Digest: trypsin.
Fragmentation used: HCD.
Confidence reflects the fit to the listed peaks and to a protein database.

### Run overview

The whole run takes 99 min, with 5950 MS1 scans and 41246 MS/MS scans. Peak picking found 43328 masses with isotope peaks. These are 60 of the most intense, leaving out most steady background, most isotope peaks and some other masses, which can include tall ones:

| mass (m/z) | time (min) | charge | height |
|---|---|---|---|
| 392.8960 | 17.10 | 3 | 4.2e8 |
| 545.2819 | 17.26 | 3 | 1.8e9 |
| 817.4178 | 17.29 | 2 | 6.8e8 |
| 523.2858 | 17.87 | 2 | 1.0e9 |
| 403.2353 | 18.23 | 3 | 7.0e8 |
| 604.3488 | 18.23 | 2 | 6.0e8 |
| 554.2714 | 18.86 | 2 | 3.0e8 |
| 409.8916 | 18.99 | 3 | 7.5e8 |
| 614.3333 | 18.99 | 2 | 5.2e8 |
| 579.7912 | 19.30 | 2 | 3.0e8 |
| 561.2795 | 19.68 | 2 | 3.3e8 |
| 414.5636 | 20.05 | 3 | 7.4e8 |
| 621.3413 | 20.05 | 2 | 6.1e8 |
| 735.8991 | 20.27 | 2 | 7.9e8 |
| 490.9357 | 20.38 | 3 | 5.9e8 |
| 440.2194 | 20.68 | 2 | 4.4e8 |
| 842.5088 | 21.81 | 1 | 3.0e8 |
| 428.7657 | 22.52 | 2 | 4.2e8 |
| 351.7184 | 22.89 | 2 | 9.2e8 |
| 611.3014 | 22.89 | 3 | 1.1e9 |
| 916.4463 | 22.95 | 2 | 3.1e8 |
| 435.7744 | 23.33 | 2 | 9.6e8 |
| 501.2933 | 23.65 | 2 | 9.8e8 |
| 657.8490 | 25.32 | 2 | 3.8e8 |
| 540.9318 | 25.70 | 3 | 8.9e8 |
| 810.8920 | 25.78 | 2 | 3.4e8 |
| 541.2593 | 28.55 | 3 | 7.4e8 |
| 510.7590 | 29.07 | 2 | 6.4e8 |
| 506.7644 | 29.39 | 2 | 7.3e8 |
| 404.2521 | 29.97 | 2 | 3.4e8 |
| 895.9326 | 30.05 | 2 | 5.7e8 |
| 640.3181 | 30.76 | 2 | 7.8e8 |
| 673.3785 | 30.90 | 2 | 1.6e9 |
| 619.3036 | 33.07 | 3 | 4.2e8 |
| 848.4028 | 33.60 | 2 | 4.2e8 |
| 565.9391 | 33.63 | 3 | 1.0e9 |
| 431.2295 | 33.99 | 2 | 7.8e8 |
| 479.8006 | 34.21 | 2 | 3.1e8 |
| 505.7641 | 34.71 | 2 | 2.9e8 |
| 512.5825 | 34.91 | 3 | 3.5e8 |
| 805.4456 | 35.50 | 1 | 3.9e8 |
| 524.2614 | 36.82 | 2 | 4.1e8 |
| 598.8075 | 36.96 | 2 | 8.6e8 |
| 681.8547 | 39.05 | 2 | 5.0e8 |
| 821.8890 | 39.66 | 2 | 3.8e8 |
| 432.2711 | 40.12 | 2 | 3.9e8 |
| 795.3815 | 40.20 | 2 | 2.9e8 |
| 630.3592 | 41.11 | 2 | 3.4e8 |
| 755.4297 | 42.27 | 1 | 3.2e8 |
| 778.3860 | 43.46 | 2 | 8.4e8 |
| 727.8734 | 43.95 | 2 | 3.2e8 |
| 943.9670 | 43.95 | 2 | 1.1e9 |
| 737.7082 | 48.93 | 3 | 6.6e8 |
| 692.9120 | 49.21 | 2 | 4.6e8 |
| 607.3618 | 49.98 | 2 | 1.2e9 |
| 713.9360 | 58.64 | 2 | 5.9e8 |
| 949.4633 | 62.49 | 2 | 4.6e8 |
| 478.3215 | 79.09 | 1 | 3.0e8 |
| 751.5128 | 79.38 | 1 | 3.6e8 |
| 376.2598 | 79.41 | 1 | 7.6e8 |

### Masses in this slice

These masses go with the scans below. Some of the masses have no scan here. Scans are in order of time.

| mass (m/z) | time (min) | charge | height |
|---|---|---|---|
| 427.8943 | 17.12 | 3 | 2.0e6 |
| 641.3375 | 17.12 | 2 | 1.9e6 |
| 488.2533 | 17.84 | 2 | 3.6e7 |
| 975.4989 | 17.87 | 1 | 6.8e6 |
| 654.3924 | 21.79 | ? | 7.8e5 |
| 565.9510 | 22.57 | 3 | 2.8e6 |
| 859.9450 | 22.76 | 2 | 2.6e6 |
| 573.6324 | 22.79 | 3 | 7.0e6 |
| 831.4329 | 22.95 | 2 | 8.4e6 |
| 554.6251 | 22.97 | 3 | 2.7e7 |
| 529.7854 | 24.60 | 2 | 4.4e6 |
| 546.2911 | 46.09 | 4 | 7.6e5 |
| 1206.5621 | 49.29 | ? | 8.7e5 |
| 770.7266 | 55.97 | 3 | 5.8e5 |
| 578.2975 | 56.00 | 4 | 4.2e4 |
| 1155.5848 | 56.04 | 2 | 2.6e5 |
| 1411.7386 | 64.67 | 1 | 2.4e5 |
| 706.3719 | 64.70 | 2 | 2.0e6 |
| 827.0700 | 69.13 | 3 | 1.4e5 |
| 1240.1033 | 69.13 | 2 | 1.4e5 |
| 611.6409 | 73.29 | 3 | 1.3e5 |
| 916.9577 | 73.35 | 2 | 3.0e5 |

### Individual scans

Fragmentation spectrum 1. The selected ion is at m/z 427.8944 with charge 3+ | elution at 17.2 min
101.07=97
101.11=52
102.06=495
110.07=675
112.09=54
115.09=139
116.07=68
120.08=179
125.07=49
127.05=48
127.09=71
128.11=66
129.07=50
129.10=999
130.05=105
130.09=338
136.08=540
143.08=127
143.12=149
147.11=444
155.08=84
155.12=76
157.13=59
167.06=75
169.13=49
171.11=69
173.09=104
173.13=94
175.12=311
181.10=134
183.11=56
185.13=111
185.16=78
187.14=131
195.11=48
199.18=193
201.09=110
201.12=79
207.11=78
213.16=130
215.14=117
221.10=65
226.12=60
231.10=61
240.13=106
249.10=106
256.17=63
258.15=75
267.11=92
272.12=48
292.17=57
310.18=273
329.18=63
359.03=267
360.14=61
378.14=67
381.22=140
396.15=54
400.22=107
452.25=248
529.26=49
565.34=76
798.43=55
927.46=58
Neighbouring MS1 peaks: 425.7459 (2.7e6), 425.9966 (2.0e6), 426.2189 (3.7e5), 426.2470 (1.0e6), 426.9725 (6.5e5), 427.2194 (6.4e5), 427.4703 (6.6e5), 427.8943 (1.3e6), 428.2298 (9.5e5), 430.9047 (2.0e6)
Peptide: KEAAESTLAAYK [near certain, 99%]
Ion assignments: a1 = 101.11, immonium E = 102.06, y1-H2O = 129.10, y1-NH3 = 130.09, immonium Y = 136.08, y1 = 147.11, b2-H2O = 240.13, LAA internal = 256.17, b2 = 258.15, EAA internal = 272.12, y2-H2O = 292.17, y2 = 310.18, b3 = 329.18, y3 = 381.22, b4 = 400.22, y4 = 452.25, b5 = 529.26, y5 = 565.34

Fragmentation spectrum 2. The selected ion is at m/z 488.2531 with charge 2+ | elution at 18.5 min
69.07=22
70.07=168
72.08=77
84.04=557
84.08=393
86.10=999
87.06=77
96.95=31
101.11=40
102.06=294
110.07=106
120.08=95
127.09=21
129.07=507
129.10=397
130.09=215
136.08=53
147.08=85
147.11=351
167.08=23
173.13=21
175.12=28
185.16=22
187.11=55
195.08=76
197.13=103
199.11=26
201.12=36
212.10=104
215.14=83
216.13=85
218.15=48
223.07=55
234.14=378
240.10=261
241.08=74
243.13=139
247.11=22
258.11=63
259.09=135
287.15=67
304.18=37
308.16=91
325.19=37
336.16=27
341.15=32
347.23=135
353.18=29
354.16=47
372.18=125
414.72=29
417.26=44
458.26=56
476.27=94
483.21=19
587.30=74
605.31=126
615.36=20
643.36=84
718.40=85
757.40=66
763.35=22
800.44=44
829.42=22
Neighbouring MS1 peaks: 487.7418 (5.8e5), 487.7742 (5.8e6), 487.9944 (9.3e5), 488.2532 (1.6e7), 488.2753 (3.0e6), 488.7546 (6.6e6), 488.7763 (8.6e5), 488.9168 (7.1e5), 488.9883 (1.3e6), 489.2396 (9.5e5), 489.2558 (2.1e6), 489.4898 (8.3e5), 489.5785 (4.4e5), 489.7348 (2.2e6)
Peptide: EQIEELSK [very likely, 95%]
Ion assignments: immonium E-H2O = 84.04, immonium K-NH3 = 84.08, immonium L/I = 86.10, immonium K = 101.11, a1 = 102.06, y1-H2O = 129.10, y1-NH3 = 130.09, y1 = 147.11, LS-CO internal = 173.13, LS internal = 201.12, IE-CO internal = 215.14, y2-H2O = 216.13, y2 = 234.14, b2-H2O = 240.10, b2-NH3 = 241.08, IE internal = 243.13, b2 = 258.11, EE internal = 259.09, y3 = 347.23, b3-H2O = 353.18, b3-NH3 = 354.16, IEE internal = 372.18, y7-H2O++ = 414.72, y4-H2O = 458.26, y4 = 476.27, b4-NH3 = 483.21, y5-H2O = 587.30, y5 = 605.31, y6 = 718.40, y7-NH3 = 829.42

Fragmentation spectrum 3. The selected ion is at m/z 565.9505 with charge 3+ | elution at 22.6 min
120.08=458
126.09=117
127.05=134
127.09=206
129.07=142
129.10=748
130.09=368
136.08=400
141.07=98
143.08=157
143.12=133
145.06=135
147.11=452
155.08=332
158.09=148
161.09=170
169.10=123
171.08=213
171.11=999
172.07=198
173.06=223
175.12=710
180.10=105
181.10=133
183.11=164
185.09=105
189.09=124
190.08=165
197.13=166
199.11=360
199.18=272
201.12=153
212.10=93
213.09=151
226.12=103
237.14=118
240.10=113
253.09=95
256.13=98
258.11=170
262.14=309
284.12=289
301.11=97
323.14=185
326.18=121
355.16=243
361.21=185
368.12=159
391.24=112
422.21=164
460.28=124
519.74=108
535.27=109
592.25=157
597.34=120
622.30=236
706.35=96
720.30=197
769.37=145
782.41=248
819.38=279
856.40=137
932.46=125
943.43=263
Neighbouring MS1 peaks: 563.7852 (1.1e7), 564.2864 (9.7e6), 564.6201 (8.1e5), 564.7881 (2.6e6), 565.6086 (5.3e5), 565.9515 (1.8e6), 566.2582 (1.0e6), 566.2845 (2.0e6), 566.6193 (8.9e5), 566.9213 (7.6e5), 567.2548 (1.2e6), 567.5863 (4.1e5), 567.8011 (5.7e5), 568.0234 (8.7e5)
Peptide: PTPGEAM[+15.9949]TIGQHVVDK [toss-up, 60%] / PTP[+15.9949]GEAMTIGQHVVDK [long shot, 30%]
The site of the modification is ambiguous.
Ion assignments, taking the likeliest candidate: y1-H2O = 129.10, y1-NH3 = 130.09, y1 = 147.11, a2 = 171.11, b2-H2O = 181.10, b2 = 199.11, GEA-H2O internal = 240.10, TPG internal = 256.13, GEA internal = 258.11, y2 = 262.14, PGE internal = 284.12, GQH internal = 323.14, PGEA internal = 355.16, y3 = 361.21, GQHV internal = 422.21, y4 = 460.28, y5 = 597.34, y7 = 782.41

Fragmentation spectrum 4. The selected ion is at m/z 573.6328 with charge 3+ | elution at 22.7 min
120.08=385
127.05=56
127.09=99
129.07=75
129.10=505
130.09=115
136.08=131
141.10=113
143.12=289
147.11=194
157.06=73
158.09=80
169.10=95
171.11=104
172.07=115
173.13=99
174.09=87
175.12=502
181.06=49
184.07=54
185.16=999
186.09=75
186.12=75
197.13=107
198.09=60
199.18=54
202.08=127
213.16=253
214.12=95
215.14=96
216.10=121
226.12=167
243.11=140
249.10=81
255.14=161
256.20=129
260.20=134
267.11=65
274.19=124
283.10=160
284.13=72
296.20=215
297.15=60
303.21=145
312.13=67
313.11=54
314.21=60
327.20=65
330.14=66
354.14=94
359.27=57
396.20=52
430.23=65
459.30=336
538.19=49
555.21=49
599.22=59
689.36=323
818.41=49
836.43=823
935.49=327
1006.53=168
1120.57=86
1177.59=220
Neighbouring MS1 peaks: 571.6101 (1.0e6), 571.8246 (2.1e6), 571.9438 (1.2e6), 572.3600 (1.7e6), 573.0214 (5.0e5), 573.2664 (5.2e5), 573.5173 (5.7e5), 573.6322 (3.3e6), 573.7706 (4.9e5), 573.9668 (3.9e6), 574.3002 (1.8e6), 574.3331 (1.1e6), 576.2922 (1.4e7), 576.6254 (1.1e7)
Peptide: IVNSQGNAVFDDK[+57.0215]VR [very likely, 90%]
Ion assignments: immonium F = 120.08, AV-CO internal = 143.12, y1-NH3 = 158.09, AV internal = 171.11, GN internal = 172.07, NS-CO internal = 174.09, y1 = 175.12, NS-H2O internal = 184.07, a2 = 185.16, QG internal = 186.09, VN-CO internal = 186.12, SQ-H2O internal = 198.09, NS internal = 202.08, b2 = 213.16, VN internal = 214.12, SQ internal = 216.10, GNA internal = 243.11, y2 = 274.19, NSQ-H2O internal = 312.13, b3 = 327.20, NSQ internal = 330.14, y3 = 459.30, y5 = 689.36, y6-H2O = 818.41, y6 = 836.43, y7 = 935.49, y8 = 1006.53, y9 = 1120.57, y10 = 1177.59

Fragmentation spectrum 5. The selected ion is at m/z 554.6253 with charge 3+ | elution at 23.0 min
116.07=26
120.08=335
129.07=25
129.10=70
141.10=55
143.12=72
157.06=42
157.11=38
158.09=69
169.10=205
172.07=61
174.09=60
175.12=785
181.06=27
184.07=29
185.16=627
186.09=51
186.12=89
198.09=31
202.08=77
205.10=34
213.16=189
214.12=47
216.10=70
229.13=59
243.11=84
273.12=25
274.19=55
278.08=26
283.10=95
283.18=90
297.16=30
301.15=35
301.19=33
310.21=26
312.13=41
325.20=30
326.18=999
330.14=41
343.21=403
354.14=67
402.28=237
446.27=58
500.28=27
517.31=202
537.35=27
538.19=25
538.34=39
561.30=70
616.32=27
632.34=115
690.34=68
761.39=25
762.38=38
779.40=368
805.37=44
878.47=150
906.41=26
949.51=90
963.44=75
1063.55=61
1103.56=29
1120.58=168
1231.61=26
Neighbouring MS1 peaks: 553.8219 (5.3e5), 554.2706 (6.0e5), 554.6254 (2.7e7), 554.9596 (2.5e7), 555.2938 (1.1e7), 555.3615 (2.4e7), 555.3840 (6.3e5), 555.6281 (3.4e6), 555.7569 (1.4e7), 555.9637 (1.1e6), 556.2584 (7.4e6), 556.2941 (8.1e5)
Compared with scan 4, this peptide measures about 57.02 Da lighter. Shared peaks include that scan's b2, y1 and y2. Shifted by that mass: scan 4's y3 to 402.28, y5 to 632.34, y6 to 779.40, y7 to 878.47, y8 to 949.51.
Peptide: IVNSQGNAVFDDKVR [near certain, 99%]
Ion assignments: immonium F = 120.08, y1-H2O = 157.11, y1-NH3 = 158.09, GN internal = 172.07, NS-CO internal = 174.09, y1 = 175.12, NS-H2O internal = 184.07, a2 = 185.16, QG internal = 186.09, VN-CO internal = 186.12, SQ-H2O internal = 198.09, NS internal = 202.08, b2 = 213.16, VN internal = 214.12, SQ internal = 216.10, GNA internal = 243.11, SQG internal = 273.12, y2 = 274.19, VNS internal = 301.15, NSQ-H2O internal = 312.13, NSQ internal = 330.14, y3 = 402.28, y4-NH3 = 500.28, y4 = 517.31, y5 = 632.34, y6-H2O = 761.39, y6-NH3 = 762.38, y6 = 779.40, y7 = 878.47, y8 = 949.51, y9 = 1063.55, y10 = 1120.58, y11-NH3 = 1231.61

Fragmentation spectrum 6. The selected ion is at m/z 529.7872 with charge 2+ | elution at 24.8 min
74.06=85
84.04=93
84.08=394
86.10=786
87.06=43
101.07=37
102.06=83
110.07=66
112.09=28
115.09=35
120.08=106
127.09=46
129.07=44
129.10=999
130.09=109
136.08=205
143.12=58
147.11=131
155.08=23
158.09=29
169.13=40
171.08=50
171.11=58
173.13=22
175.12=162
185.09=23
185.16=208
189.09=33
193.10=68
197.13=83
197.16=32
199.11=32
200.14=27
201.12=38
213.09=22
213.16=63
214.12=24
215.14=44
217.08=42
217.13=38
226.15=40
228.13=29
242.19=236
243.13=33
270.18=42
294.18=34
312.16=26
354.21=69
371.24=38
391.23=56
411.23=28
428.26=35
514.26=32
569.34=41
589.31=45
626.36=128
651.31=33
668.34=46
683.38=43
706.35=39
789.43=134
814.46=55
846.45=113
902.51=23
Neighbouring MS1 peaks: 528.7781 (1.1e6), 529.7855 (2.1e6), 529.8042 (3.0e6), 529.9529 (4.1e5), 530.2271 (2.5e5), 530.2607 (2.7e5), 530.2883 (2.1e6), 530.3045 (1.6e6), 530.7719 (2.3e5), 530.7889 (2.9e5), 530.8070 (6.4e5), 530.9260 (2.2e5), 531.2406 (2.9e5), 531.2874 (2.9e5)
Peptide: [-17.0265]-QLKSNNPFK [near certain, 98%]
Ion assignments: a1 = 84.04, immonium K-NH3 = 84.08, immonium L/I = 86.10, immonium N = 87.06, immonium Q = 101.07, immonium F = 120.08, y1-H2O = 129.10, y1-NH3 = 130.09, y1 = 147.11, a2 = 197.13, y2 = 294.18, y3 = 391.23, b6-NH3 = 651.31, b6 = 668.34, y6 = 706.35

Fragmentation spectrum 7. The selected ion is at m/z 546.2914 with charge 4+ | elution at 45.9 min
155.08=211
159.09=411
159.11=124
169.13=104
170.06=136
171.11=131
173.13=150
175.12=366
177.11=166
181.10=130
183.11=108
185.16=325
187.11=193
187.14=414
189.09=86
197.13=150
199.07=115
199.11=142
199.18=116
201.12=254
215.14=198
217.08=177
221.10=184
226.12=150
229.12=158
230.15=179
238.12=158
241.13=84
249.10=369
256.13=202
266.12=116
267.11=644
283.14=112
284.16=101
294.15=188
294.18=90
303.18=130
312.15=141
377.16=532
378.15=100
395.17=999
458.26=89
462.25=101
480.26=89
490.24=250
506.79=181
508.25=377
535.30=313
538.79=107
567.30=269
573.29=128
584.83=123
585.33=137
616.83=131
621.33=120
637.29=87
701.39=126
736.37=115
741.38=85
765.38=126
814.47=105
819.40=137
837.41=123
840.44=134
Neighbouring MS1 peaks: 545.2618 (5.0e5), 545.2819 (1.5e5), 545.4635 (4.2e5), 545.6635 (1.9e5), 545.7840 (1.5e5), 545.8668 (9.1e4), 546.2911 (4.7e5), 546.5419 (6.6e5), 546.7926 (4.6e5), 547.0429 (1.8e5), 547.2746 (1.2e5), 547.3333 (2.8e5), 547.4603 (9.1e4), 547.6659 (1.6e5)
Peptide: EHQIIDTLVGPTLKDEVM[+15.9949]K [near certain, 99%]
Ion assignments: y2-CH4SO = 230.15, GPT-H2O internal = 238.12, b2-H2O = 249.10, GPT internal = 256.13, b2 = 267.11, y2 = 294.15, b3-H2O = 377.16, b3 = 395.17, y4-CH4SO = 458.26, a4 = 480.26, b4-H2O = 490.24, y9-CH4SO++ = 506.79, b4 = 508.25, y10-CH4SO++ = 535.30, y9++ = 538.79, y10++ = 567.30, y5-CH4SO = 573.29, y11-CH4SO++ = 584.83, y11-CH4SO++ isotope = 585.33, y11++ = 616.83, b5 = 621.33, y5 = 637.29, b6 = 736.37, y6 = 765.38, y7-CH4SO = 814.47, b7-H2O = 819.40, b7 = 837.41

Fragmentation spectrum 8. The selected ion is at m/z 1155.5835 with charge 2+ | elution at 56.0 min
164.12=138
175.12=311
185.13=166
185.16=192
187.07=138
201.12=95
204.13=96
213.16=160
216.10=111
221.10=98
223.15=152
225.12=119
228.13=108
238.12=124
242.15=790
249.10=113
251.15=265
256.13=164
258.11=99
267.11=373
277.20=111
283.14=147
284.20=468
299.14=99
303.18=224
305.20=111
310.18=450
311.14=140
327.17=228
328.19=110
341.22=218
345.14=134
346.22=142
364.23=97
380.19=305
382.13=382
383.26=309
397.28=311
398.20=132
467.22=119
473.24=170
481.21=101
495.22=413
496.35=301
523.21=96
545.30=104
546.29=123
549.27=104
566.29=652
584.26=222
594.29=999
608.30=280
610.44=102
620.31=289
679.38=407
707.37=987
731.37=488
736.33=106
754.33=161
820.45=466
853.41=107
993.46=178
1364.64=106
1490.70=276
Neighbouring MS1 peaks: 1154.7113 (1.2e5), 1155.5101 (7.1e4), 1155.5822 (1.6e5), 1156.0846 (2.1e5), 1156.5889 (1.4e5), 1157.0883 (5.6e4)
Peptide: VIDEHLIPSAAAGESTVFYYK [very likely, 90%]
Ion assignments: a2 = 185.16, b2 = 213.16, PSA-H2O internal = 238.12, PSA internal = 256.13, AGE internal = 258.11, y2 = 310.18, PSAA internal = 327.17, b3 = 328.19, AGES internal = 345.14, HLI internal = 364.23, EHL internal = 380.19, DEH internal = 382.13, PSAAA internal = 398.20, y3 = 473.24, IDEH internal = 495.22, a5 = 566.29, b5 = 594.29, y4 = 620.31, a6 = 679.38, b6 = 707.37, b7 = 820.45, y14 = 1490.70

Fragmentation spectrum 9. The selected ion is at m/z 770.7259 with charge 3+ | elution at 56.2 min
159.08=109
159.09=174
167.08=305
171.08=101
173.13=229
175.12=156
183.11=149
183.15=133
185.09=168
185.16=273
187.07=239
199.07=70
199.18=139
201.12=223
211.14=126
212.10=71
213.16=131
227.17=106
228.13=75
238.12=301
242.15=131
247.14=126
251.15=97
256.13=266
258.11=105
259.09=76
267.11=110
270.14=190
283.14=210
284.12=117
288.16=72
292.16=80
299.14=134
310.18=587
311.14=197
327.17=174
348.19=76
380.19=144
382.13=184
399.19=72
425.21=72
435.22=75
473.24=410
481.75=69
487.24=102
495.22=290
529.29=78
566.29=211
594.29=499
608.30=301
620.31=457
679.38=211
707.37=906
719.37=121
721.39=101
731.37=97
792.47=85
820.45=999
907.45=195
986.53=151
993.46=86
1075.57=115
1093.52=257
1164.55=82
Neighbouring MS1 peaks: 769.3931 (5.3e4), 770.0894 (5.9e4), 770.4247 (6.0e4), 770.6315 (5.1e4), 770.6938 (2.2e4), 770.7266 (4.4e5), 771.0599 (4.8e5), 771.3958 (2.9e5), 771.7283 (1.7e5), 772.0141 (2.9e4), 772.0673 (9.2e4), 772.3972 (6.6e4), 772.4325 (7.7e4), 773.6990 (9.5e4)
Same neutral mass as scan 8, in a different charge state and at about the same time. Recurring here: that scan's b2, b5, b6, b7, y2, y3 and y4.
Peptide: VIDEHLIPSAAAGESTVFYYK [near certain, 99%]
Ion assignments: SA internal = 159.08, PS-H2O internal = 167.08, TV-CO internal = 173.13, TV-H2O internal = 183.11, IP-CO internal = 183.15, PS internal = 185.09, a2 = 185.16, GE internal = 187.07, LI-CO internal = 199.18, TV internal = 201.12, IP internal = 211.14, b2 = 213.16, LI internal = 227.17, PSA-H2O internal = 238.12, VF internal = 247.14, HL internal = 251.15, PSA internal = 256.13, AGE internal = 258.11, EH internal = 267.11, STV-H2O internal = 270.14, FY-CO internal = 283.14, STV internal = 288.16, y2-H2O = 292.16, y2 = 310.18, FY internal = 311.14, PSAA internal = 327.17, TVF internal = 348.19, EHL internal = 380.19, DEH internal = 382.13, STVF internal = 435.22, y3 = 473.24, IDEH internal = 495.22, b10-H2O++ = 529.29, a5 = 566.29, b5 = 594.29, y4 = 620.31, a6 = 679.38, b6 = 707.37, y5 = 719.37, b7 = 820.45, y7 = 907.45, b9-H2O = 986.53, b10 = 1075.57, y9 = 1093.52, y10 = 1164.55

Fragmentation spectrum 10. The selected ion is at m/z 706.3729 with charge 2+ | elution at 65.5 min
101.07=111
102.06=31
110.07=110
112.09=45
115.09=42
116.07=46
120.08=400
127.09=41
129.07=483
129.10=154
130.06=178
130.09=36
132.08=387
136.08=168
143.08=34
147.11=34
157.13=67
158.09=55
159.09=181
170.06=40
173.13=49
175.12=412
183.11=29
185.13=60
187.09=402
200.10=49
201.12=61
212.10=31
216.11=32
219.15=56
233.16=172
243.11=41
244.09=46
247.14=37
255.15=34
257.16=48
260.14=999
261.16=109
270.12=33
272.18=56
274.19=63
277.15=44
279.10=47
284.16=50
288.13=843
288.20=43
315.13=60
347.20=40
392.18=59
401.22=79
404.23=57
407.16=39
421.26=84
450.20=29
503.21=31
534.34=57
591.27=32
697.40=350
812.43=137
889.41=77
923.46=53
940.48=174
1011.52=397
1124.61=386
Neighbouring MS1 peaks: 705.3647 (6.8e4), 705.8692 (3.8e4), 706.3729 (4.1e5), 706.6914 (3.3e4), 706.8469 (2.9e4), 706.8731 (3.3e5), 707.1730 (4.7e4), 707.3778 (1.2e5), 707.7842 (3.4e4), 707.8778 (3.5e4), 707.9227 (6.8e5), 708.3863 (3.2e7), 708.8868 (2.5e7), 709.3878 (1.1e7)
Peptide: TWLAQDYLFVR [near certain, 99%]
Ion assignments: immonium Q = 101.07, immonium R-NH3 = 112.09, immonium F = 120.08, immonium Y = 136.08, LA-CO internal = 157.13, y1-NH3 = 158.09, immonium W = 159.09, y1 = 175.12, LA internal = 185.13, AQ internal = 200.10, FV-CO internal = 219.15, LF-CO internal = 233.16, FV internal = 247.14, y2-NH3 = 257.16, a2 = 260.14, LF internal = 261.16, b2-H2O = 270.12, y2 = 274.19, YL internal = 277.15, DY internal = 279.10, b2 = 288.13, AQD internal = 315.13, DYL internal = 392.18, b3 = 401.22, y3-NH3 = 404.23, QDY internal = 407.16, y3 = 421.26, y4 = 534.34, y5 = 697.40, y6 = 812.43, y7-NH3 = 923.46, y7 = 940.48, y8 = 1011.52, y9 = 1124.61

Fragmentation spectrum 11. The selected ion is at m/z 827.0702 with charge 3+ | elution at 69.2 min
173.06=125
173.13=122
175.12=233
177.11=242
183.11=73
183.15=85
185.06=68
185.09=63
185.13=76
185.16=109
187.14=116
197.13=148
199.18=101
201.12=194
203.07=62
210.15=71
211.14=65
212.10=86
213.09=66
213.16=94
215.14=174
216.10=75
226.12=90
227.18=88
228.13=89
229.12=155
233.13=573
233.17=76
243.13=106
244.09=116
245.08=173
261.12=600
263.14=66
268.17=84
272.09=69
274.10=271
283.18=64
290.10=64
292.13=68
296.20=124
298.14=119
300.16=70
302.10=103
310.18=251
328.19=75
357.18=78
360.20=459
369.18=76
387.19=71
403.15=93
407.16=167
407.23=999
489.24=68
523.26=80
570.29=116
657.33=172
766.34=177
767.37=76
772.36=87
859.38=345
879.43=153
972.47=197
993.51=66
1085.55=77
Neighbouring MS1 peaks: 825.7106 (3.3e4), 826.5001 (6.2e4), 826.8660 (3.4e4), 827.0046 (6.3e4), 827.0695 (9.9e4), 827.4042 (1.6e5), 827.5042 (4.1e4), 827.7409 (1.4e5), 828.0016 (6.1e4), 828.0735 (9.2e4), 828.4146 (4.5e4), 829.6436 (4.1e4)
Peptide: M[+15.9949]LVYQDLLTGDELLSDSYPYK [near certain, 99%]
Ion assignments: GD internal = 173.06, LS-CO internal = 173.13, LS-H2O internal = 183.11, SD-H2O internal = 185.06, LV-CO internal = 185.16, LT-CO internal = 187.14, b2-CH4SO = 197.13, LL-CO internal = 199.18, LS internal = 201.12, SD internal = 203.07, LV internal = 213.16, LT internal = 215.14, QD-CO internal = 216.10, LL internal = 227.18, DL internal = 229.12, a2 = 233.13, EL internal = 243.13, QD internal = 244.09, DE internal = 245.08, b2 = 261.12, VY internal = 263.14, SDS-H2O internal = 272.09, TGD internal = 274.10, SDS internal = 290.10, YQ internal = 292.13, b3-CH4SO = 296.20, GDE internal = 302.10, y2 = 310.18, b3 = 360.20, LTGD internal = 387.19, TGDE internal = 403.15, YQD internal = 407.16, y3 = 407.23, b4 = 523.26, y4 = 570.29, y5 = 657.33, b6 = 766.34, y6 = 772.36, y7 = 859.38, b7 = 879.43, y8 = 972.47, y9 = 1085.55

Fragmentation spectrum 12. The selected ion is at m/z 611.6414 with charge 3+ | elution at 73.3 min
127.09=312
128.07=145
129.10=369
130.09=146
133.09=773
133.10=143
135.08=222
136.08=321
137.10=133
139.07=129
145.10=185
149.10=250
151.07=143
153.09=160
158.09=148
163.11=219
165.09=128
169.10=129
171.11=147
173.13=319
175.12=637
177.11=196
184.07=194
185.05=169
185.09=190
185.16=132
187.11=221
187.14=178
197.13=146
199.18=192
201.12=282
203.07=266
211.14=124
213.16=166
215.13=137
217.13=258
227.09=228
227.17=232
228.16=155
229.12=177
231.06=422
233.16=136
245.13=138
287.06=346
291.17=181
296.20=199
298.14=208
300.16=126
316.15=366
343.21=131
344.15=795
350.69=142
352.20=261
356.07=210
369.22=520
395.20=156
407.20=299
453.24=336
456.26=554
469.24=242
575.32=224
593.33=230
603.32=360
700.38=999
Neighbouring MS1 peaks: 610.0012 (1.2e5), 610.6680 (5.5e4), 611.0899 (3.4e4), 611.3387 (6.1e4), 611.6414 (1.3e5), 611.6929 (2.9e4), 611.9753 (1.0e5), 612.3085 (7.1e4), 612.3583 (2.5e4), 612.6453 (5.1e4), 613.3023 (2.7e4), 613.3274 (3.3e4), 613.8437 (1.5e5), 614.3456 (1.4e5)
Peptide: DDLLLSDVFDPFSPPR [very likely, 90%]
Ion assignments: y1-NH3 = 158.09, y1 = 175.12, a2 = 203.07, b2 = 231.06, a3 = 316.15, b3 = 344.15, y6++ = 350.69, y3-NH3 = 352.20, y3 = 369.22, y4 = 456.26, y5 = 603.32, y6 = 700.38

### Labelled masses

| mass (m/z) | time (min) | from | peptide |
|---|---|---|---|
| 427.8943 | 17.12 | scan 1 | KEAAESTLAAYK |
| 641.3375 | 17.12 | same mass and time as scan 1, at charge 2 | KEAAESTLAAYK |
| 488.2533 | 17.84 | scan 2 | EQIEELSK |
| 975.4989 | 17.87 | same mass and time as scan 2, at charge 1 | EQIEELSK |
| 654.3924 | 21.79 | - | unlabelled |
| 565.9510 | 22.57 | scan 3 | PTPGEAM[+15.9949]TIGQHVVDK (site uncertain) |
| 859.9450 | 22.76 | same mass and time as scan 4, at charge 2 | IVNSQGNAVFDDK[+57.0215]VR |
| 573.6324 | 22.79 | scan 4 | IVNSQGNAVFDDK[+57.0215]VR |
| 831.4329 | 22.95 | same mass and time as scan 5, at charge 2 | IVNSQGNAVFDDKVR |
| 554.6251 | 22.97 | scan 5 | IVNSQGNAVFDDKVR |
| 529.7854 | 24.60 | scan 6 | [-17.0265]-QLKSNNPFK |
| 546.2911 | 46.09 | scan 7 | EHQIIDTLVGPTLKDEVM[+15.9949]K |
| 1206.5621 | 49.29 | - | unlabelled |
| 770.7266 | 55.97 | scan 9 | VIDEHLIPSAAAGESTVFYYK |
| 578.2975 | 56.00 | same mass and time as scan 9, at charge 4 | VIDEHLIPSAAAGESTVFYYK |
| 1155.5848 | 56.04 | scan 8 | VIDEHLIPSAAAGESTVFYYK |
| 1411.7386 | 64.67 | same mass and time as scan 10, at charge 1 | TWLAQDYLFVR |
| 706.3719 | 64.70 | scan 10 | TWLAQDYLFVR |
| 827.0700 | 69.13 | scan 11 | M[+15.9949]LVYQDLLTGDELLSDSYPYK |
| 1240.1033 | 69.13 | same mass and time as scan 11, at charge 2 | M[+15.9949]LVYQDLLTGDELLSDSYPYK |
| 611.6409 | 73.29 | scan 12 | DDLLLSDVFDPFSPPR |
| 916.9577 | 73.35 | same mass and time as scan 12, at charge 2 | DDLLLSDVFDPFSPPR |